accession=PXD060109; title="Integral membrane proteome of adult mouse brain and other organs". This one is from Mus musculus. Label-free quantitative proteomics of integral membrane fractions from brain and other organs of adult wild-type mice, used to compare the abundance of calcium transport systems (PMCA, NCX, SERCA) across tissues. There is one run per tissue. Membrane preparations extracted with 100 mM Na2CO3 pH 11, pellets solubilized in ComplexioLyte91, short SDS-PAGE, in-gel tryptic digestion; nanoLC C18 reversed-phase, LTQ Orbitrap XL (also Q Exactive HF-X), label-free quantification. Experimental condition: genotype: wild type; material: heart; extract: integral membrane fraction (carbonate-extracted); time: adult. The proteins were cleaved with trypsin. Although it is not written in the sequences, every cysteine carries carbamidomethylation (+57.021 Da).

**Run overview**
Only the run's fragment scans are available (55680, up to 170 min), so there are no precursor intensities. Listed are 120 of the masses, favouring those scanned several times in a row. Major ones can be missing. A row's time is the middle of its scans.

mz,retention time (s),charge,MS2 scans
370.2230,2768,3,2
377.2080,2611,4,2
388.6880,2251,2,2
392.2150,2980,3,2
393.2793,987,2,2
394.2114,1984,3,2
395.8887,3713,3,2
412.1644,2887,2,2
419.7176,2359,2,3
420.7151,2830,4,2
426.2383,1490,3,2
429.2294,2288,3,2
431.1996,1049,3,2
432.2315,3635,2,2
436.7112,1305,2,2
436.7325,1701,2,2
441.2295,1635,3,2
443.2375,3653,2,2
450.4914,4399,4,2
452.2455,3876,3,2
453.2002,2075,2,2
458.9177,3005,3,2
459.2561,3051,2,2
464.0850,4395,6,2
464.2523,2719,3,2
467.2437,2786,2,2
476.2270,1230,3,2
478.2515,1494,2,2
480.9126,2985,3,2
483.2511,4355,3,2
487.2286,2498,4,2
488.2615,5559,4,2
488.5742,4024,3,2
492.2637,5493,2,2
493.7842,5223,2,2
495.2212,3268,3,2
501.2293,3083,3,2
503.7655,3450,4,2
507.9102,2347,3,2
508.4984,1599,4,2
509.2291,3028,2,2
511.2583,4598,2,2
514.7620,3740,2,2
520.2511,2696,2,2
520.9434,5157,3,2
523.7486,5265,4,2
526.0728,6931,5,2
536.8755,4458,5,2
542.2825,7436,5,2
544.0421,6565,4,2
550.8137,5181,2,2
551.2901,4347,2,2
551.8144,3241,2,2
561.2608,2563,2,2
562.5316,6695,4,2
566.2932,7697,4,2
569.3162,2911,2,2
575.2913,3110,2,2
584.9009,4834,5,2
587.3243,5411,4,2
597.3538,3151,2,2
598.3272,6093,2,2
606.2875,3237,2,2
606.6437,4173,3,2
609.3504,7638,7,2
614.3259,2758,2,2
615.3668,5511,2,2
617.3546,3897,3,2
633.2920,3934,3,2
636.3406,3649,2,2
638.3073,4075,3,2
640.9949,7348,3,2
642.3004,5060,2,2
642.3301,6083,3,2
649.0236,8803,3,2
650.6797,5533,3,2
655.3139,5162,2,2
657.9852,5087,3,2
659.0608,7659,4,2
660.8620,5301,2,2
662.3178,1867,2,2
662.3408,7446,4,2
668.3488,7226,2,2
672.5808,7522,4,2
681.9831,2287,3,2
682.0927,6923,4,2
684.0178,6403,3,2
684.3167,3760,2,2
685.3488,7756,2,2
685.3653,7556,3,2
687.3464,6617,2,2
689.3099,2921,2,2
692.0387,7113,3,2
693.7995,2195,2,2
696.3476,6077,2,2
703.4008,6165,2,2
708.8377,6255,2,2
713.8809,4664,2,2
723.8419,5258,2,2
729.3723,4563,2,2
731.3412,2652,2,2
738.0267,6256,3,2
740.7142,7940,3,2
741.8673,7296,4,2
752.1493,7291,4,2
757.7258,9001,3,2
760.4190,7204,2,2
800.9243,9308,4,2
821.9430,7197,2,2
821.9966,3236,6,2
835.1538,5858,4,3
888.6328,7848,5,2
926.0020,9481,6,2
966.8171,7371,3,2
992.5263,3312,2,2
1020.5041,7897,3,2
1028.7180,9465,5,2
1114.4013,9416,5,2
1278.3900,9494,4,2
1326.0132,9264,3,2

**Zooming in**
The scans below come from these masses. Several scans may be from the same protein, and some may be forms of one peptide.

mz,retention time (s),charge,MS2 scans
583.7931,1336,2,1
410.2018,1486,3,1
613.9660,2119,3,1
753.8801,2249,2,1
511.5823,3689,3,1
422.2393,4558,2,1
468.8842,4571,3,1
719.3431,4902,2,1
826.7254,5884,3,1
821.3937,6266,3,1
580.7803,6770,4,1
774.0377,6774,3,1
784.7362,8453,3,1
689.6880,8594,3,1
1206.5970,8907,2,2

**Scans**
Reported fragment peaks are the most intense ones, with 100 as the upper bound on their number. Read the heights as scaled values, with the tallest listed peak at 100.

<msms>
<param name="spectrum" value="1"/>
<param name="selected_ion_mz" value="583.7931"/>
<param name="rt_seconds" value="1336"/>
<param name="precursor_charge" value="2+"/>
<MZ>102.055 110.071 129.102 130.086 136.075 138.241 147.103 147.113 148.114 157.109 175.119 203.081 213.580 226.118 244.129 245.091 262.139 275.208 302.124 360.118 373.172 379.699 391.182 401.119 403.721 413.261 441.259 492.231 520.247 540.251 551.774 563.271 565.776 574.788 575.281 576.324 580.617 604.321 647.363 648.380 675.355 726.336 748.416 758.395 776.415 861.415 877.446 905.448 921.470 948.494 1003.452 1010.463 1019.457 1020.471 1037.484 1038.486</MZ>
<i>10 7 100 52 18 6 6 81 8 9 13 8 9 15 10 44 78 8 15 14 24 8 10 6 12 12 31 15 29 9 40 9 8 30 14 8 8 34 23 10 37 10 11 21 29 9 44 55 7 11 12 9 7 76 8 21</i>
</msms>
Fragment ions: 147.113 y_1 +K | 262.139 y_2 +D | 391.182 y_3 +E | 492.231 y_4 +T | 563.271 y_5 +A | 726.336 y_6 +Y | 1010.463 y_9 +GQV | 441.259 b_4 | 604.321 b_5 +Y | 675.355 b_6 +A | 776.415 b_7 +T | 905.448 b_8 +E | 1020.471 b_9 +D | 129.102 y_1-H2O | 130.086 y_1-NH3 | 244.129 y_2-H2O | 373.172 y_3-H2O | 758.395 b_7-H2O | 379.699 b_7-H2O++ | 1003.452 b_9-NH3 | 413.261 a_4 | 576.324 a_5 | 647.363 a_6 | 748.416 a_7 | 574.788 prec-H2O++ | 575.281 prec-NH3++ | 102.055 imm. E | 136.075 imm. Y | 148.114 y_1 13C
Sequences that fit:
1) RGQVYATEDK: very strong, 99%
Source protein: Popeye domain-containing protein 1 (Popdc1, Q9ES83)

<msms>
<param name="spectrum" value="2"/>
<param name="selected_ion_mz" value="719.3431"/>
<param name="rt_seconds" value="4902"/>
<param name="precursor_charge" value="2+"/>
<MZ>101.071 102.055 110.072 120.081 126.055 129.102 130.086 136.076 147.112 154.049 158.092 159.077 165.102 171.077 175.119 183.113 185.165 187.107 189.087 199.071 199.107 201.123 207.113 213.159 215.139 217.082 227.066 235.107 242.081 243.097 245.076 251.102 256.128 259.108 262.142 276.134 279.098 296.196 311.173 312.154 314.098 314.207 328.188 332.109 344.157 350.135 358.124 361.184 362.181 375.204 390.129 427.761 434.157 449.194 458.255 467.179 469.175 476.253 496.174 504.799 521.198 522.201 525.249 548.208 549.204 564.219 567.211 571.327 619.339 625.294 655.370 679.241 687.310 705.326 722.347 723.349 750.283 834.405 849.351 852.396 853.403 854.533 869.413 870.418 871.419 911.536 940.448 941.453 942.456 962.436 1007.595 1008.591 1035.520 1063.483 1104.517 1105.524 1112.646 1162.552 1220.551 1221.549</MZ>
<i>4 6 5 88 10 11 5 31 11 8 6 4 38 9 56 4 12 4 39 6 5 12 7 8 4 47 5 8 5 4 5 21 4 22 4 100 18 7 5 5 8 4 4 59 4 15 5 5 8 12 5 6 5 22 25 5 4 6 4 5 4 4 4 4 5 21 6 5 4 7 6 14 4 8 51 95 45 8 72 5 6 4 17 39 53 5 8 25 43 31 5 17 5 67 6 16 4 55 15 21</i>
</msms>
Fragment ions: 175.119 y_1 +R | 449.194 y_3 +NC | 564.219 y_4 +D | 679.241 y_5 +D | 750.283 y_6 +A | 849.351 y_7 +V | 962.436 y_8 +I | 1063.483 y_9 +T | 1162.552 y_10 +V | 276.134 b_2 +FQ | 375.204 b_3 +V | 476.253 b_4 +T | 158.092 y_1-NH3 | 259.108 b_2-NH3 | 571.327 b_5-H2O | 296.196 internal-VTI-H2O | 314.207 internal-VTI | 101.071 imm. Q | 120.081 imm. F
Sequences that fit:
1) FQVTIVADDNCR: very strong, 99%
Source protein: Popeye domain-containing protein 1 (Popdc1, Q9ES83)

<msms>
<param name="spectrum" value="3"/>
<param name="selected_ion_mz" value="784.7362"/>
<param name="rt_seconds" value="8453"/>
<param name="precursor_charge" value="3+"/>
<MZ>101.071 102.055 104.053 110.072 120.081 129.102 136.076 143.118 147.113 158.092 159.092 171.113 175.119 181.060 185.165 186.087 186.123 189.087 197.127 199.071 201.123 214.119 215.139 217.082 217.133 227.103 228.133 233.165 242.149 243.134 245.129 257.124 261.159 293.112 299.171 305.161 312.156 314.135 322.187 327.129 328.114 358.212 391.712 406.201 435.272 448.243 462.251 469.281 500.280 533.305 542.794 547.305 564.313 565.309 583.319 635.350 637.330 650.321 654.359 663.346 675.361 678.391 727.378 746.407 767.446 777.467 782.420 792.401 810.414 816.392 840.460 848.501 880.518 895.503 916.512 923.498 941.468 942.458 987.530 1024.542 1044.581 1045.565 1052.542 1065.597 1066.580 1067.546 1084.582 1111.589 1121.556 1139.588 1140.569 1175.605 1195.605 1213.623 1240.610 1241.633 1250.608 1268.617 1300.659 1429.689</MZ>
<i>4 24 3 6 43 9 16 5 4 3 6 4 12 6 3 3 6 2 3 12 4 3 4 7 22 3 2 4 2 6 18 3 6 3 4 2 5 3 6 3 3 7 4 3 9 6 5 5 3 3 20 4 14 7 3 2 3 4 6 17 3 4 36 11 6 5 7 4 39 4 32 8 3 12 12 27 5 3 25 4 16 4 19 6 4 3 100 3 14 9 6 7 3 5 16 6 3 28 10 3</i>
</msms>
Fragment ions: 175.119 y_1 +R | 322.187 y_2 +F | 435.272 y_3 +I | 564.313 y_4 +E | 727.378 y_5 +Y | 840.460 y_6 +L | 987.530 y_7 +F | 1084.582 y_8 +P | 542.794 y_8++ | 1213.623 y_9 +E | 1300.659 y_10 +S | 1429.689 y_11 +E | 500.280 b_4 | 663.346 b_5 +Y | 810.414 b_6 +F | 923.498 b_7 +L | 462.251 b_7++ | 1052.542 b_8 +E | 1268.617 b_10 +SE | 158.092 y_1-NH3 | 305.161 y_2-NH3 | 1066.580 y_8-H2O | 1067.546 y_8-NH3 | 1195.605 y_9-H2O | 792.401 b_6-H2O | 1121.556 b_9-H2O | 1250.608 b_10-H2O | 102.055 a_1 | 635.350 a_5 | 782.420 a_6 | 895.503 a_7 | 1024.542 a_8 | 189.087 internal-ES-CO | 197.127 internal-LT-H2O | 199.071 internal-ES-H2O | 215.139 internal-LT | 217.082 internal-ES | 217.133 internal-PF-CO | 227.103 internal-EP | 233.165 internal-FL-CO | 243.134 internal-LE | 245.129 internal-PF | 261.159 internal-FL | 293.112 internal-YE | 314.135 internal-SEP | 358.212 internal-PFL | 650.321 internal-PFLYE | 120.081 imm. F | 136.076 imm. Y
Sequences that fit:
1) ERLTYFLESEPFLYEIFR: very strong, 99%
Source protein: Popeye domain-containing protein 1 (Popdc1, Q9ES83)

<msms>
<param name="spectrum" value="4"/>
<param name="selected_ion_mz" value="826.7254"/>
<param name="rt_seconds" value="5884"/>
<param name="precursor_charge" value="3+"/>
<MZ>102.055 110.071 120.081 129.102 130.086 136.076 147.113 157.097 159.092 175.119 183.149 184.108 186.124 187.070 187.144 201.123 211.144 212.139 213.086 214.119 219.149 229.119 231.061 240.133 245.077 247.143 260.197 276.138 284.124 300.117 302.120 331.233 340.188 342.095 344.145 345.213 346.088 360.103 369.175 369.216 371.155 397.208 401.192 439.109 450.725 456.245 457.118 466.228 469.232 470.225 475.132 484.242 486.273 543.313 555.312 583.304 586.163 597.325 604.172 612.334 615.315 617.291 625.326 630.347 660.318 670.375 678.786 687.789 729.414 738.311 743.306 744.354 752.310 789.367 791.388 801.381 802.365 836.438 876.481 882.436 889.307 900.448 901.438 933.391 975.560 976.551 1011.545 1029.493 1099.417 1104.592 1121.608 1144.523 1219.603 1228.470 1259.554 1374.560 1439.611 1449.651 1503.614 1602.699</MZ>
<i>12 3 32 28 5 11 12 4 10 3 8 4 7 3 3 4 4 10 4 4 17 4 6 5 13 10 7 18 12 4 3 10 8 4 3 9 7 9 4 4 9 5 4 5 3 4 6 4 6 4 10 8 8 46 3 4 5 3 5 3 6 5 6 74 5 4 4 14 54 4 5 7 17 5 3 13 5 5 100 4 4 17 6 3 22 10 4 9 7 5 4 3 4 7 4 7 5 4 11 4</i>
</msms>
Fragment ions: 147.113 y_1 +K | 260.197 y_2 +L | 331.233 y_3 +A | 543.313 y_5 +PD | 630.347 y_6 +S | 729.414 y_7 +V | 876.481 y_8 +F | 975.560 y_9 +V | 1104.592 y_10 +E | 1219.603 y_11 +D | 1449.651 y_13 +DD | 276.138 b_2 +M(ox)K | 486.273 b_4 +PI | 615.315 b_5 +E | 744.354 b_6 +E | 801.381 b_7 +G | 401.192 b_7++ | 900.448 b_8 +V | 450.725 b_8++ | 1029.493 b_9 +E | 1144.523 b_10 +D | 1259.554 b_11 +D | 1374.560 b_12 +D | 687.789 b_12++ | 1503.614 b_13 +E | 752.310 b_13++ | 1602.699 b_14 +V | 129.102 y_1-H2O | 130.086 y_1-NH3 | 612.334 y_6-H2O | 212.139 b_2-CH4SO | 882.436 b_8-H2O | 678.786 b_12-H2O++ | 1439.611 b_13-CH4SO | 743.306 b_13-H2O++ | 157.097 internal-GV | 183.149 internal-PI-CO | 187.070 internal-EG | 201.123 internal-VE-CO | 211.144 internal-PI | 213.086 internal-PD | 219.149 internal-VF-CO | 229.119 internal-VE | 231.061 internal-DD | 245.077 internal-ED | 247.143 internal-VF | 284.124 internal-PDA | 300.117 internal-SPD | 340.188 internal-PIE | 342.095 internal-EDD-H2O | 344.145 internal-VED | 346.088 internal-DDD | 360.103 internal-EDD | 371.155 internal-SPDA | 397.208 internal-PDAL | 469.232 internal-PIEE | 475.132 internal-EDDD | 102.055 imm. E | 120.081 imm. F
Sequences that fit:
1) M(ox)KPIEEGVEDDDEVFVSPDALK: very strong, 99%
Source protein: Popeye domain-containing protein 1 (Popdc1, Q9ES83)

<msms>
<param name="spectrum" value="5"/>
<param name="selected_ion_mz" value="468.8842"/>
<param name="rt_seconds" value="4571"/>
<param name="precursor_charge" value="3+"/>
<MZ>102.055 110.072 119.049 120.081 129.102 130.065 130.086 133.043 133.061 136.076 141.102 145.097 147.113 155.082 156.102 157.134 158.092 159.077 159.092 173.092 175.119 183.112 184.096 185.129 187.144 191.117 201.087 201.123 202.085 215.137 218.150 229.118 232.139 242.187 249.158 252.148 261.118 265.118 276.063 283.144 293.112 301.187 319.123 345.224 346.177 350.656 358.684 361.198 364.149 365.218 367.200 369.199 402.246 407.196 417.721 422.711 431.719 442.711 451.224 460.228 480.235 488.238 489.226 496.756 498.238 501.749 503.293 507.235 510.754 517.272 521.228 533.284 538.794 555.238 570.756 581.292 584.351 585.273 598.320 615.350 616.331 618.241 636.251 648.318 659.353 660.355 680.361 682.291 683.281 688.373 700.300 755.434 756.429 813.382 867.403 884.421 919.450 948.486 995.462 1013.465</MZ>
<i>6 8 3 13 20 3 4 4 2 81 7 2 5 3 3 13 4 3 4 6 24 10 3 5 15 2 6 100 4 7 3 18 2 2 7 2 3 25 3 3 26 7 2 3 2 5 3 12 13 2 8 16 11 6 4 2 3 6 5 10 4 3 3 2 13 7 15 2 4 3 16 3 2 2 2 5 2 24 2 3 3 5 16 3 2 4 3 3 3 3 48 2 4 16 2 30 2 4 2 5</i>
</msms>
Fragment ions: 175.119 y_1 +R | 369.199 y_3 +GH | 498.238 y_4 +E | 585.273 y_5 +S | 700.300 y_6 +D | 350.656 y_6++ | 813.382 y_7 +I | 407.196 y_7++ | 884.421 y_8 +A | 442.711 y_8++ | 1013.465 y_9 +E | 507.235 y_9++ | 229.118 b_2 +DL | 521.228 b_4 +YE | 158.092 y_1-NH3 | 480.235 y_4-H2O | 682.291 y_6-H2O | 867.403 y_8-NH3 | 995.462 y_9-H2O | 201.123 a_2 | 157.134 internal-AI-CO | 173.092 internal-EA-CO | 185.129 internal-AI | 201.087 internal-EA | 265.118 internal-YE-CO | 293.112 internal-YE | 364.149 internal-YEA | 102.055 imm. E | 110.072 imm. H | 136.076 imm. Y
Sequences that fit:
1) DLYEAIDSEGHR: very strong, 99%
Source protein: Small integral membrane protein 8 (Smim8, Q9CQQ0)

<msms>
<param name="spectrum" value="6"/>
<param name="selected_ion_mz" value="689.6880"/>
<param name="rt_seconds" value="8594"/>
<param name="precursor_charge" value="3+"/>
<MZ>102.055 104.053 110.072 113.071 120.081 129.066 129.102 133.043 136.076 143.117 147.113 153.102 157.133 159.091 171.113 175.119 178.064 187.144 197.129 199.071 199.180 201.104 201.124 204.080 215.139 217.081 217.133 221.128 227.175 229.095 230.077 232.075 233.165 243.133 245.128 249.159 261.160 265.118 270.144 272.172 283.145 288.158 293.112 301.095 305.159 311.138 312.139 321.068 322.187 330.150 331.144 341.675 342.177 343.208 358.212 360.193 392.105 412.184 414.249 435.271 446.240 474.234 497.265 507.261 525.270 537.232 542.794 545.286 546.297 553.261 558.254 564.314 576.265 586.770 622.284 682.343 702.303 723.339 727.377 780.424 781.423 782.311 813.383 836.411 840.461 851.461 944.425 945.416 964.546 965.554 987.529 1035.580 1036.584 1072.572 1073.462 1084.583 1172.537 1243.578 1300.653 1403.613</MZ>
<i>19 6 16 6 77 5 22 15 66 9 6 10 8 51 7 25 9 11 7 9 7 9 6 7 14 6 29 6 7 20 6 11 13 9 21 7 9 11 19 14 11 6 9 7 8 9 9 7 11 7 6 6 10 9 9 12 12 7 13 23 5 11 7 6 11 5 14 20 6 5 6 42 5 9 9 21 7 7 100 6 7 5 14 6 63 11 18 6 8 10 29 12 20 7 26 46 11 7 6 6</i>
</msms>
Relative to scan 3, the neutral mass is about 285.14 Da lighter. The peaks in common include scan 3's y_3, y_4, y_5, y_6, y_7, y_8, y_8++ and y_10. Shifted by that mass: that scan's b_4 to 215.139 (b_2 here), b_6 to 525.270 (b_4 here).
Fragment ions: 175.119 y_1 +R | 322.187 y_2 +F | 435.271 y_3 +I | 564.314 y_4 +E | 727.377 y_5 +Y | 840.461 y_6 +L | 987.529 y_7 +F | 1084.583 y_8 +P | 542.794 y_8++ | 1300.653 y_10 +SE | 215.139 b_2 +LT | 525.270 b_4 +YF | 305.159 y_2-NH3 | 197.129 b_2-H2O | 360.193 b_3-H2O | 507.261 b_4-H2O | 836.411 b_7-H2O | 187.144 a_2 | 199.071 internal-ES-H2O | 217.081 internal-ES | 217.133 internal-PF-CO | 233.165 internal-FL-CO | 243.133 internal-LE | 245.128 internal-PF | 261.160 internal-FL | 265.118 internal-TY | 283.145 internal-YF-CO | 293.112 internal-YE | 311.138 internal-YF | 358.212 internal-PFL | 412.184 internal-TYF | 102.055 imm. E | 120.081 imm. F | 136.076 imm. Y
Sequences that fit:
1) LTYFLESEPFLYEIFR: very strong, 99%
Source protein: Popeye domain-containing protein 1 (Popdc1, Q9ES83)

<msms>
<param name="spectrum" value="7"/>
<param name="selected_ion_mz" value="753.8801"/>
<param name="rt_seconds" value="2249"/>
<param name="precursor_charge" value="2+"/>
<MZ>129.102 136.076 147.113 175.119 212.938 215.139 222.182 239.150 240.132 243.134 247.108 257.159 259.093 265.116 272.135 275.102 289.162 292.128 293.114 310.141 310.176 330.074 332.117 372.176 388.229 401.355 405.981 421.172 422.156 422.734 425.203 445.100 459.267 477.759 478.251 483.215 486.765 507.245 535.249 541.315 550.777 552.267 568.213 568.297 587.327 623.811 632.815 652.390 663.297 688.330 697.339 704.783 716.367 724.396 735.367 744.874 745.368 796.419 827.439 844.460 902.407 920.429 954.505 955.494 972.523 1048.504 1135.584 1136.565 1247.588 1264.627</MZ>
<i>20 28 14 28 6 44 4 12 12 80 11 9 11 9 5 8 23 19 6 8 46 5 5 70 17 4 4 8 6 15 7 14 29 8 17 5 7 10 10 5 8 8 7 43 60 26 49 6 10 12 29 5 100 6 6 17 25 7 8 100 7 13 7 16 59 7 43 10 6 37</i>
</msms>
Fragment ions: 175.119 y_1 +R | 289.162 y_2 +N | 388.229 y_3 +V | 459.267 y_4 +A | 587.327 y_5 +Q | 716.367 y_6 +E | 844.460 y_7 +K | 422.734 y_7++ | 972.523 y_8 +Q | 486.765 y_8++ | 1135.584 y_9 +Y | 568.297 y_9++ | 1264.627 y_10 +E | 632.815 y_10++ | 697.339 y_11++ +E | 243.134 b_2 +LE | 372.176 b_3 +E | 663.297 b_5 +YQ | 920.429 b_7 +KE | 1048.504 b_8 +Q | 272.135 y_2-NH3 | 827.439 y_7-NH3 | 954.505 y_8-H2O | 955.494 y_8-NH3 | 477.759 y_8-H2O++ | 478.251 y_8-NH3++ | 623.811 y_10-H2O++ | 688.330 y_11-H2O++ | 215.139 a_2 | 744.874 prec-H2O++ | 745.368 prec-NH3++ | 257.159 internal-QK | 259.093 internal-EE | 265.116 internal-EY-CO | 275.102 internal-EY-H2O | 292.128 internal-YQ | 293.114 internal-EY | 421.172 internal-EYQ | 422.156 internal-EEY | 136.076 imm. Y
Sequences that fit:
1) LEEYQKEQAVNR: very strong, 99%
Source protein: Small integral membrane protein 20 (Smim20, D3Z7Q2)

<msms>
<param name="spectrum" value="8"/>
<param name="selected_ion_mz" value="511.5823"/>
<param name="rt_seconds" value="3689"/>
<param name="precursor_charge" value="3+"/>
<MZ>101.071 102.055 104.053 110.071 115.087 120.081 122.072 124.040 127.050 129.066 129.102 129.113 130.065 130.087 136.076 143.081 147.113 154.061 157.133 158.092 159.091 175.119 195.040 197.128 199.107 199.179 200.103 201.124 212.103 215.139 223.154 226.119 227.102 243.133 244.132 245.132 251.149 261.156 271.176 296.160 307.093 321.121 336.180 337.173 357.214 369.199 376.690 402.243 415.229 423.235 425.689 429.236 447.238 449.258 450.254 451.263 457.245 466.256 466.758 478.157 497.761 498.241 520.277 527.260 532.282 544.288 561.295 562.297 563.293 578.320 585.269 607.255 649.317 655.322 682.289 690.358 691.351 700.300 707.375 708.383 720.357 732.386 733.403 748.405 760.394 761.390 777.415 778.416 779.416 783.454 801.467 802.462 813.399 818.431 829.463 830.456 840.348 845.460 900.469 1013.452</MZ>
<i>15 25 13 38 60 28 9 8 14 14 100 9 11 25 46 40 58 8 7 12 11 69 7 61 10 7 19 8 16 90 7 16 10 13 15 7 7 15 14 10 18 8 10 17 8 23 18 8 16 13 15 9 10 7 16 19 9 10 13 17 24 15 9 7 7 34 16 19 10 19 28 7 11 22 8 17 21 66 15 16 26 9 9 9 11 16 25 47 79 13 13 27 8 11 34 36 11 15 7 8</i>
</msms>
Against scan 5, the neutral mass is about 128.09 Da heavier. Recurring here: that scan's y_1, y_3, y_4, y_5, y_6 and y_9. Shifted by that mass: scan 5's b_2 to 357.214 (b_3 here), b_4 to 649.317 (b_5 here).
Fragment ions: 175.119 y_1 +R | 369.199 y_3 +GH | 498.241 y_4 +E | 585.269 y_5 +S | 700.300 y_6 +D | 1013.452 y_9 +EAI | 244.132 b_2 +KD | 357.214 b_3 +L | 520.277 b_4 +Y | 649.317 b_5 +E | 720.357 b_6 +A | 158.092 y_1-NH3 | 682.289 y_6-H2O | 226.119 b_2-H2O | 227.102 b_2-NH3 | 102.055 imm. E | 110.071 imm. H | 129.113 imm. R | 136.076 imm. Y
Sequences that fit:
1) KDLYEAIDSEGHR: very strong, 99%
Source protein: Small integral membrane protein 8 (Smim8, Q9CQQ0)

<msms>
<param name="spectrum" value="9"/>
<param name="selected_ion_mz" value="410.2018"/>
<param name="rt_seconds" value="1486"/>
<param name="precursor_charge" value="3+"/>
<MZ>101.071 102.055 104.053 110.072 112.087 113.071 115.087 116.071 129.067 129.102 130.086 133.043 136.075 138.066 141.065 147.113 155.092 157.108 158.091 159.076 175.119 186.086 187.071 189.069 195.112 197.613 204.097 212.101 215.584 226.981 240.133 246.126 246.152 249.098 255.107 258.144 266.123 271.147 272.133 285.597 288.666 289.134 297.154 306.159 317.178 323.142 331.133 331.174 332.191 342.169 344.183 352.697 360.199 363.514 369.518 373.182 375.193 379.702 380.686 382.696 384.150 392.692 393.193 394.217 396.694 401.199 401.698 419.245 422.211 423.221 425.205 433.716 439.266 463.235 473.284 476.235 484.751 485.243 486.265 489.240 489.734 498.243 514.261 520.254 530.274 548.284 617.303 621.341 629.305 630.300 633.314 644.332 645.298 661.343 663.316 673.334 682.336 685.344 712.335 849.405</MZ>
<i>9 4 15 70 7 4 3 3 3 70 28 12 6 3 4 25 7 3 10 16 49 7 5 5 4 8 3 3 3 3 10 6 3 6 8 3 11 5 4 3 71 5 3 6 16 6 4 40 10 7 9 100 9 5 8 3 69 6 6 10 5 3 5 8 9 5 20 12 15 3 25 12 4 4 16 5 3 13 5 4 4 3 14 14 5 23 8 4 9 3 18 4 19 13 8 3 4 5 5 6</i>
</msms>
Fragment ions: none
Sequences that fit: unknown

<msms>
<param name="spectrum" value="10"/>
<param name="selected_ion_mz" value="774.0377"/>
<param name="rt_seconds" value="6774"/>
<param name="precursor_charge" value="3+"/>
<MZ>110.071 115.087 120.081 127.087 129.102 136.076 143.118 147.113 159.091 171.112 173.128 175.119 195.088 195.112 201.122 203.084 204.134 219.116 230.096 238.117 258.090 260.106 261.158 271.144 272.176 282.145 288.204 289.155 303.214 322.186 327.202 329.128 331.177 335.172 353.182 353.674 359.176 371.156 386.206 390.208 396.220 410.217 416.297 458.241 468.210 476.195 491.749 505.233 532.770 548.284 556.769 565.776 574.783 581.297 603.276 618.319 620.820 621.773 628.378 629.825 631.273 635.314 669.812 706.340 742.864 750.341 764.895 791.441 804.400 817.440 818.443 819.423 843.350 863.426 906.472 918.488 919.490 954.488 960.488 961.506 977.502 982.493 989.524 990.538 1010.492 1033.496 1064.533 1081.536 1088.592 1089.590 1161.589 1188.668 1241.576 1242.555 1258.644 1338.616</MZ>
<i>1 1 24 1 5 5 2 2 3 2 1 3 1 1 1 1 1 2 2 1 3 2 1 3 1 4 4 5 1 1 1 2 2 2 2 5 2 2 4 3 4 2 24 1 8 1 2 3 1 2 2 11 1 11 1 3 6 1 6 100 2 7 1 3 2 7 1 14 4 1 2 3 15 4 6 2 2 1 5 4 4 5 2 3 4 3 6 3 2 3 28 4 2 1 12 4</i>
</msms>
Fragment ions: 175.119 y_1 +R | 322.186 y_2 +F | 548.284 y_4 +PE | 635.314 y_5 +S | 750.341 y_6 +D | 863.426 y_7 +I | 1010.492 y_8 +F | 1081.536 y_9 +A | 1338.616 y_11 +PC | 669.812 y_11++ | 195.088 b_2 +GH | 706.340 b_6 | 353.674 b_6++ | 819.423 b_7 +I | 410.217 b_7++ | 982.493 b_8 +Y | 491.749 b_8++ | 219.116 b_4-H2O++ | 954.488 a_8 | 110.071 imm. H | 120.081 imm. F | 136.076 imm. Y
Sequences that fit:
1) GHFLHNIYPCAFIDSPEFR: very strong, 99%
Source protein: Popeye domain-containing protein 1 (Popdc1, Q9ES83)
Probable second peptide in the scan: AMGVVVATGVNTEIGK, 2+, precursor 773.42. Ions: 147.113 y_1 | 203.084 b_2 | 204.134 y_2 | 260.106 b_3 | 359.176 b_4 | 458.241 b_5 | 817.440 y_8 | 918.488 y_9 | 989.524 y_10 | 1088.592 y_11

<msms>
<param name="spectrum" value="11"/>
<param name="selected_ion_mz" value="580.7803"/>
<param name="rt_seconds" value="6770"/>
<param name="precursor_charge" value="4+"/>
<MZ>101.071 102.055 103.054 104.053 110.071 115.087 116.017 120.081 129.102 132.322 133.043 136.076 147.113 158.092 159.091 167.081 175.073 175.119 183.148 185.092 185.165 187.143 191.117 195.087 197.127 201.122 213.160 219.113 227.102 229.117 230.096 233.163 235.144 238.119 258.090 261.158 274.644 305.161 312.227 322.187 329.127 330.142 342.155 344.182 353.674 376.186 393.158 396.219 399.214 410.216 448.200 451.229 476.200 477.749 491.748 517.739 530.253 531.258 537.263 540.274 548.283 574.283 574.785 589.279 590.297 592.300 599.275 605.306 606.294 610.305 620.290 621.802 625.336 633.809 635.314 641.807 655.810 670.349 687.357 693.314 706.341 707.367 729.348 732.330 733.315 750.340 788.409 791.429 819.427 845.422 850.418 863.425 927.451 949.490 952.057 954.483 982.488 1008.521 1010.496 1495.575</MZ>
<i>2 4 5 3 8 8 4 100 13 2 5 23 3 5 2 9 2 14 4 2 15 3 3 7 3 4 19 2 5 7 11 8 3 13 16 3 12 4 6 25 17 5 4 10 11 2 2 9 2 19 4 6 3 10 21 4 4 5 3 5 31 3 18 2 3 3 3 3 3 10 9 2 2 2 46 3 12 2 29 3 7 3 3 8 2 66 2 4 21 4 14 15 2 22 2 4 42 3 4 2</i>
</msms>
The same neutral mass as scan 10, in a different charge state and at about the same time. Recurring here: that scan's b_8++, y_1, y_2, y_4, y_5, y_6, y_7 and y_8.
Fragment ions: 175.119 y_1 +R | 322.187 y_2 +F | 451.229 y_3 +E | 548.283 y_4 +P | 274.644 y_4++ | 635.314 y_5 +S | 750.340 y_6 +D | 863.425 y_7 +I | 1010.496 y_8 +F | 195.087 b_2 +GH | 342.155 b_3 +F | 592.300 b_5 +LH | 706.341 b_6 +N | 353.674 b_6++ | 819.427 b_7 +I | 410.216 b_7++ | 982.488 b_8 +Y | 491.748 b_8++ | 540.274 b_9++ +P | 620.290 b_10++ +C | 655.810 b_11++ +A | 729.348 b_12++ +F | 158.092 y_1-NH3 | 305.161 y_2-NH3 | 531.258 y_4-NH3 | 732.330 y_6-H2O | 733.315 y_6-NH3 | 845.422 y_7-H2O | 574.283 b_5-H2O | 791.429 a_7 | 167.081 internal-SP-H2O | 185.092 internal-SP | 191.117 internal-AF-CO | 201.122 internal-ID-CO | 219.113 internal-AF | 227.102 internal-PE | 229.117 internal-ID | 230.096 internal-PC-CO | 233.163 internal-FL-CO | 258.090 internal-PC | 261.158 internal-FL | 329.127 internal-PCA | 376.186 internal-FID | 589.279 internal-PCAFI | 102.055 imm. E | 110.071 imm. H | 120.081 imm. F | 133.043 imm. C(cam) | 136.076 imm. Y
Sequences that fit:
1) GHFLHNIYPCAFIDSPEFR: very strong, 99%
Source protein: Popeye domain-containing protein 1 (Popdc1, Q9ES83)

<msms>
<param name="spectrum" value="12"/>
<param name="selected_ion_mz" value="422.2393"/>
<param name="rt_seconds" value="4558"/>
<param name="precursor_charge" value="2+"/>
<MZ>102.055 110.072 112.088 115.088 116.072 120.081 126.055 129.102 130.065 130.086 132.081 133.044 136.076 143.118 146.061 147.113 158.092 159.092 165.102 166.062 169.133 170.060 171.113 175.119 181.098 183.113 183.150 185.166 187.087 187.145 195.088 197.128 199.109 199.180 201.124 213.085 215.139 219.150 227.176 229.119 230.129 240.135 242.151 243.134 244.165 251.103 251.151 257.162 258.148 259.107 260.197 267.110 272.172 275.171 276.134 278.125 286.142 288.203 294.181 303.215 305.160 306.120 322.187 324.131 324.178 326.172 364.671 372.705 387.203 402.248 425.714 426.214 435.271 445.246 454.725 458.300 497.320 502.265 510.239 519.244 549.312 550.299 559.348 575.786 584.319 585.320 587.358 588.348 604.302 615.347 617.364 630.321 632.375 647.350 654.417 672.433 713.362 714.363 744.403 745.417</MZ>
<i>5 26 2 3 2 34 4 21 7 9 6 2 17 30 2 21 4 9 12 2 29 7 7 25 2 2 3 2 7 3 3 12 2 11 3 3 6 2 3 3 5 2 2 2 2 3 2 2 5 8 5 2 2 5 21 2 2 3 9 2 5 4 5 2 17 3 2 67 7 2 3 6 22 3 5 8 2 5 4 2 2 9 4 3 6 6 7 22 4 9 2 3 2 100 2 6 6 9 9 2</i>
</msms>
Fragment ions: 175.119 y_1 +R | 322.187 y_2 +F | 435.271 y_3 +L | 550.299 y_4 +D | 647.350 y_5 +P | 324.178 y_5++ | 744.403 y_6 +P | 372.705 y_6++ | 197.128 b_2 +VP | 294.181 b_3 +P | 158.092 y_1-NH3 | 305.160 y_2-NH3 | 630.321 y_5-NH3 | 169.133 a_2 | 201.124 internal-DL-CO | 213.085 internal-PD | 229.119 internal-DL | 326.172 internal-PDL | 112.088 imm. R-NH3 | 120.081 imm. F
Sequences that fit:
1) VPPDLFR: very strong, 99%
Source protein: Popeye domain-containing protein 1 (Popdc1, Q9ES83)

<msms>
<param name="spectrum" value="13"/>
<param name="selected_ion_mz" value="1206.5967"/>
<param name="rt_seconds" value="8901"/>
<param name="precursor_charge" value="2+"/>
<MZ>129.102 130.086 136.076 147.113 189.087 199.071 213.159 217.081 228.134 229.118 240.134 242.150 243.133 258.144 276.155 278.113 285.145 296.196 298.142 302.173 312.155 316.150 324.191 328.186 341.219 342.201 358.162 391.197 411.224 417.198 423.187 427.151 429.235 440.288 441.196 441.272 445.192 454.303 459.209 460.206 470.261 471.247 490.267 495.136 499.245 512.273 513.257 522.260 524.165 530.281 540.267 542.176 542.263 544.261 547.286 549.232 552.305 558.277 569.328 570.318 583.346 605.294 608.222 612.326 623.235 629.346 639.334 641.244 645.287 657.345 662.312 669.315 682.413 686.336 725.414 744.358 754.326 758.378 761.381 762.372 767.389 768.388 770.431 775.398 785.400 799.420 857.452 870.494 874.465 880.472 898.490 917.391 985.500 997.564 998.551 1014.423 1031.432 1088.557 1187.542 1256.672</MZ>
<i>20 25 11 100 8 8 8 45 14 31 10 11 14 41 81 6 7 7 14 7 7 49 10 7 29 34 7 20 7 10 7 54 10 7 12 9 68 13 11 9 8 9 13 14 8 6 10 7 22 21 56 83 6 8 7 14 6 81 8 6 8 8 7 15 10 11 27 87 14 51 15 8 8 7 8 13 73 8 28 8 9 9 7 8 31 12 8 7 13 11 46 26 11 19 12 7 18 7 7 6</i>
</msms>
Fragment ions: none
Sequences that fit: no confident match

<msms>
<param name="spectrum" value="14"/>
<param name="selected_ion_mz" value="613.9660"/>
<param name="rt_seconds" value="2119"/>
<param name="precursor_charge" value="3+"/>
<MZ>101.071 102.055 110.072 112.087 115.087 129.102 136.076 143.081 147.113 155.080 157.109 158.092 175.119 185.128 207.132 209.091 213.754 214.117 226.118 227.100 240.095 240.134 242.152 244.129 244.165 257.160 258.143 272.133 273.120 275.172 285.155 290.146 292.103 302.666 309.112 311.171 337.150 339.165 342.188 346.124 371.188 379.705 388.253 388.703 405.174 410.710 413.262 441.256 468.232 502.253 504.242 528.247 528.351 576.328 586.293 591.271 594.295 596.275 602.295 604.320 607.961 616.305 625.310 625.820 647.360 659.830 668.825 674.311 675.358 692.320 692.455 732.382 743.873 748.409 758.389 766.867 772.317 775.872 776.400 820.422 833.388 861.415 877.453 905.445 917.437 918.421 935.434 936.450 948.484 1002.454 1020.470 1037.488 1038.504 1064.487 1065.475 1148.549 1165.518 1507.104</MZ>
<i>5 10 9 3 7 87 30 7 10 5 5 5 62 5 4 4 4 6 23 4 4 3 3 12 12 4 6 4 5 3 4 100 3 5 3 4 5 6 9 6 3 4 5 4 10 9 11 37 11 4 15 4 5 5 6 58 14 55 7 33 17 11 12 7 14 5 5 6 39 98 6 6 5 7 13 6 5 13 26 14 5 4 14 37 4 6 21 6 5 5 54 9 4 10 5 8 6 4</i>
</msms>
Relative to scan 1, the neutral mass is about 673.30 Da heavier. The peaks in common include scan 1's b_4, b_5, b_6, b_7, b_8 and b_9. Shifted by that mass: that scan's y_1 to 820.422 (y_7 here), y_2 to 935.434 (y_8 here), y_3 to 1064.487 (y_9 here), y_4 to 1165.518 (y_10 here).
Fragment ions: 175.119 y_1 +R | 290.146 y_2 +D | 405.174 y_3 +D | 504.242 y_4 +V | 591.271 y_5 +S | 692.320 y_6 +T | 820.422 y_7 +K | 410.710 y_7++ | 935.434 y_8 +D | 468.232 y_8++ | 1064.487 y_9 +E | 1165.518 y_10 +T | 342.188 b_3 +RGQ | 441.256 b_4 +V | 604.320 b_5 +Y | 302.666 b_5++ | 675.358 b_6 +A | 776.400 b_7 +T | 388.703 b_7++ | 905.445 b_8 +E | 1020.470 b_9 +D | 1148.549 b_10 +K | 625.310 b_11++ +T | 668.825 b_12++ +S | 775.872 b_14++ +VD | 833.388 b_15++ +D | 157.109 y_1-H2O | 158.092 y_1-NH3 | 272.133 y_2-H2O | 273.120 y_2-NH3 | 674.311 y_6-H2O | 917.437 y_8-H2O | 918.421 y_8-NH3 | 758.389 b_7-H2O | 379.705 b_7-H2O++ | 1002.454 b_9-H2O | 616.305 b_11-H2O++ | 659.830 b_12-H2O++ | 766.867 b_14-H2O++ | 413.262 a_4 | 576.328 a_5 | 647.360 a_6 | 748.409 a_7 | 877.453 a_8 | 607.961 prec-H2O+++ | 244.129 internal-DK | 285.155 internal-GQV | 346.124 internal-TED | 101.071 imm. Q | 102.055 imm. E | 112.087 imm. R-NH3 | 136.076 imm. Y
Sequences that fit:
1) RGQVYATEDKTSVDDR: very strong, 99%
Source protein: Popeye domain-containing protein 1 (Popdc1, Q9ES83)

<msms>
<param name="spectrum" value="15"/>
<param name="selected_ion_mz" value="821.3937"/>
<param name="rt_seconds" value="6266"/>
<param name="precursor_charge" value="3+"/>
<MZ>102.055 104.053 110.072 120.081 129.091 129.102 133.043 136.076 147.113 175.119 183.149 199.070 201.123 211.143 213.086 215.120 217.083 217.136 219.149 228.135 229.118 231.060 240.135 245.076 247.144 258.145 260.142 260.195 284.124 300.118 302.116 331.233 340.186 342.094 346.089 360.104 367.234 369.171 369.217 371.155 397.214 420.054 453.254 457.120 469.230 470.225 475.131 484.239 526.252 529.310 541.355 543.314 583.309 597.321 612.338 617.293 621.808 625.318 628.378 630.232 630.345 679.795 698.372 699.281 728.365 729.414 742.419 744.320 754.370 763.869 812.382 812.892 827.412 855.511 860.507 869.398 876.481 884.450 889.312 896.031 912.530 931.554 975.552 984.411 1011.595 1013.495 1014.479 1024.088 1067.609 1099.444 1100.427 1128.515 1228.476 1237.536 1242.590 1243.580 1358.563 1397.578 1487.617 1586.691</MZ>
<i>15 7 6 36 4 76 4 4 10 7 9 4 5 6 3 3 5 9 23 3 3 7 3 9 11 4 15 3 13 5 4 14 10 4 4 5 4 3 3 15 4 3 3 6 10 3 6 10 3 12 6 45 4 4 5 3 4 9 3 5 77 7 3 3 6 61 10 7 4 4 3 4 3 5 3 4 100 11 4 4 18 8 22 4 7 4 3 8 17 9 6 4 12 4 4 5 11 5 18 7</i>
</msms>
Against scan 4, this peptide measures about 16.00 Da lighter. Shared peaks include that scan's y_1, y_2, y_3, y_5, y_6, y_7, y_8 and y_9. Moved by the same mass: that scan's b_2 to 260.142, b_6 to 728.365, b_8 to 884.450, b_9 to 1013.495, b_10 to 1128.515.
Fragment ions: 147.113 y_1 +K | 260.195 y_2 +L | 331.233 y_3 +A | 543.314 y_5 +PD | 630.345 y_6 +S | 729.414 y_7 +V | 876.481 y_8 +F | 975.552 y_9 +V | 260.142 b_2 +MK | 728.365 b_6 | 884.450 b_8 +GV | 1013.495 b_9 +E | 1128.515 b_10 +D | 1358.563 b_12 +DD | 679.795 b_12++ | 1487.617 b_13 +E | 744.320 b_13++ | 1586.691 b_14 +V | 129.102 y_1-H2O | 215.120 y_4-NH3++ | 612.338 y_6-H2O | 453.254 b_4-NH3 | 183.149 internal-PI-CO | 201.123 internal-VE-CO | 211.143 internal-PI | 213.086 internal-PD | 219.149 internal-VF-CO | 229.118 internal-VE | 231.060 internal-DD | 245.076 internal-ED | 247.144 internal-VF | 284.124 internal-PDA | 300.118 internal-SPD | 340.186 internal-PIE | 342.094 internal-EDD-H2O | 346.089 internal-DDD | 360.104 internal-EDD | 371.155 internal-SPDA | 469.230 internal-PIEE | 475.131 internal-EDDD | 526.252 internal-PIEEG | 625.318 internal-PIEEGV | 102.055 imm. E | 104.053 imm. M | 120.081 imm. F
Sequences that fit:
1) MKPIEEGVEDDDEVFVSPDALK: very strong, 99%
Source protein: Popeye domain-containing protein 1 (Popdc1, Q9ES83)
Probable second peptide in the scan: ESLSGQAAARPLVATVGLNVPASVR, 3+, precursor 821.80. Ions: 175.119 y_1 | 217.083 b_2 | 529.310 y_5 | 628.378 y_6 | 742.419 y_7 | 912.530 y_9 | 1011.595 y_10

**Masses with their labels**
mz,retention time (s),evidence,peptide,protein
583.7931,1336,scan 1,RGQVYATEDK,Popdc1
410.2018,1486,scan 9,unknown,-
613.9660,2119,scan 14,RGQVYATEDKTSVDDR,Popdc1
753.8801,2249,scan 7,LEEYQKEQAVNR,Smim20
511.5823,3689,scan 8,KDLYEAIDSEGHR,Smim8
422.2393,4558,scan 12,VPPDLFR,Popdc1
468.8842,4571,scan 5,DLYEAIDSEGHR,Smim8
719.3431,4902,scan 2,FQVTIVADDNCR,Popdc1
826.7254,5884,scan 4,M(ox)KPIEEGVEDDDEVFVSPDALK,Popdc1
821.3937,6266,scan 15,MKPIEEGVEDDDEVFVSPDALK,Popdc1
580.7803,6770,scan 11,GHFLHNIYPCAFIDSPEFR,Popdc1
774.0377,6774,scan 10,GHFLHNIYPCAFIDSPEFR,Popdc1
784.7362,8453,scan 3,ERLTYFLESEPFLYEIFR,Popdc1
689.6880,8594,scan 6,LTYFLESEPFLYEIFR,Popdc1
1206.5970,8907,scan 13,unknown,-

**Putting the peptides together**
- Scans 1, 2, 3, 4, 6, 10, 11, 12, 14 and 15: 8 peptides of Popeye domain-containing protein 1 (Popdc1, Q9ES83). These scans cover residues 137-143, 157-172, 187-205, 215-226, 233-250 and 332-353 of its 358 residues.
- Scans 5 and 8: 2 peptides of Small integral membrane protein 8 (Smim8, Q9CQQ0). These scans cover residues 75-87 of its 97 residues.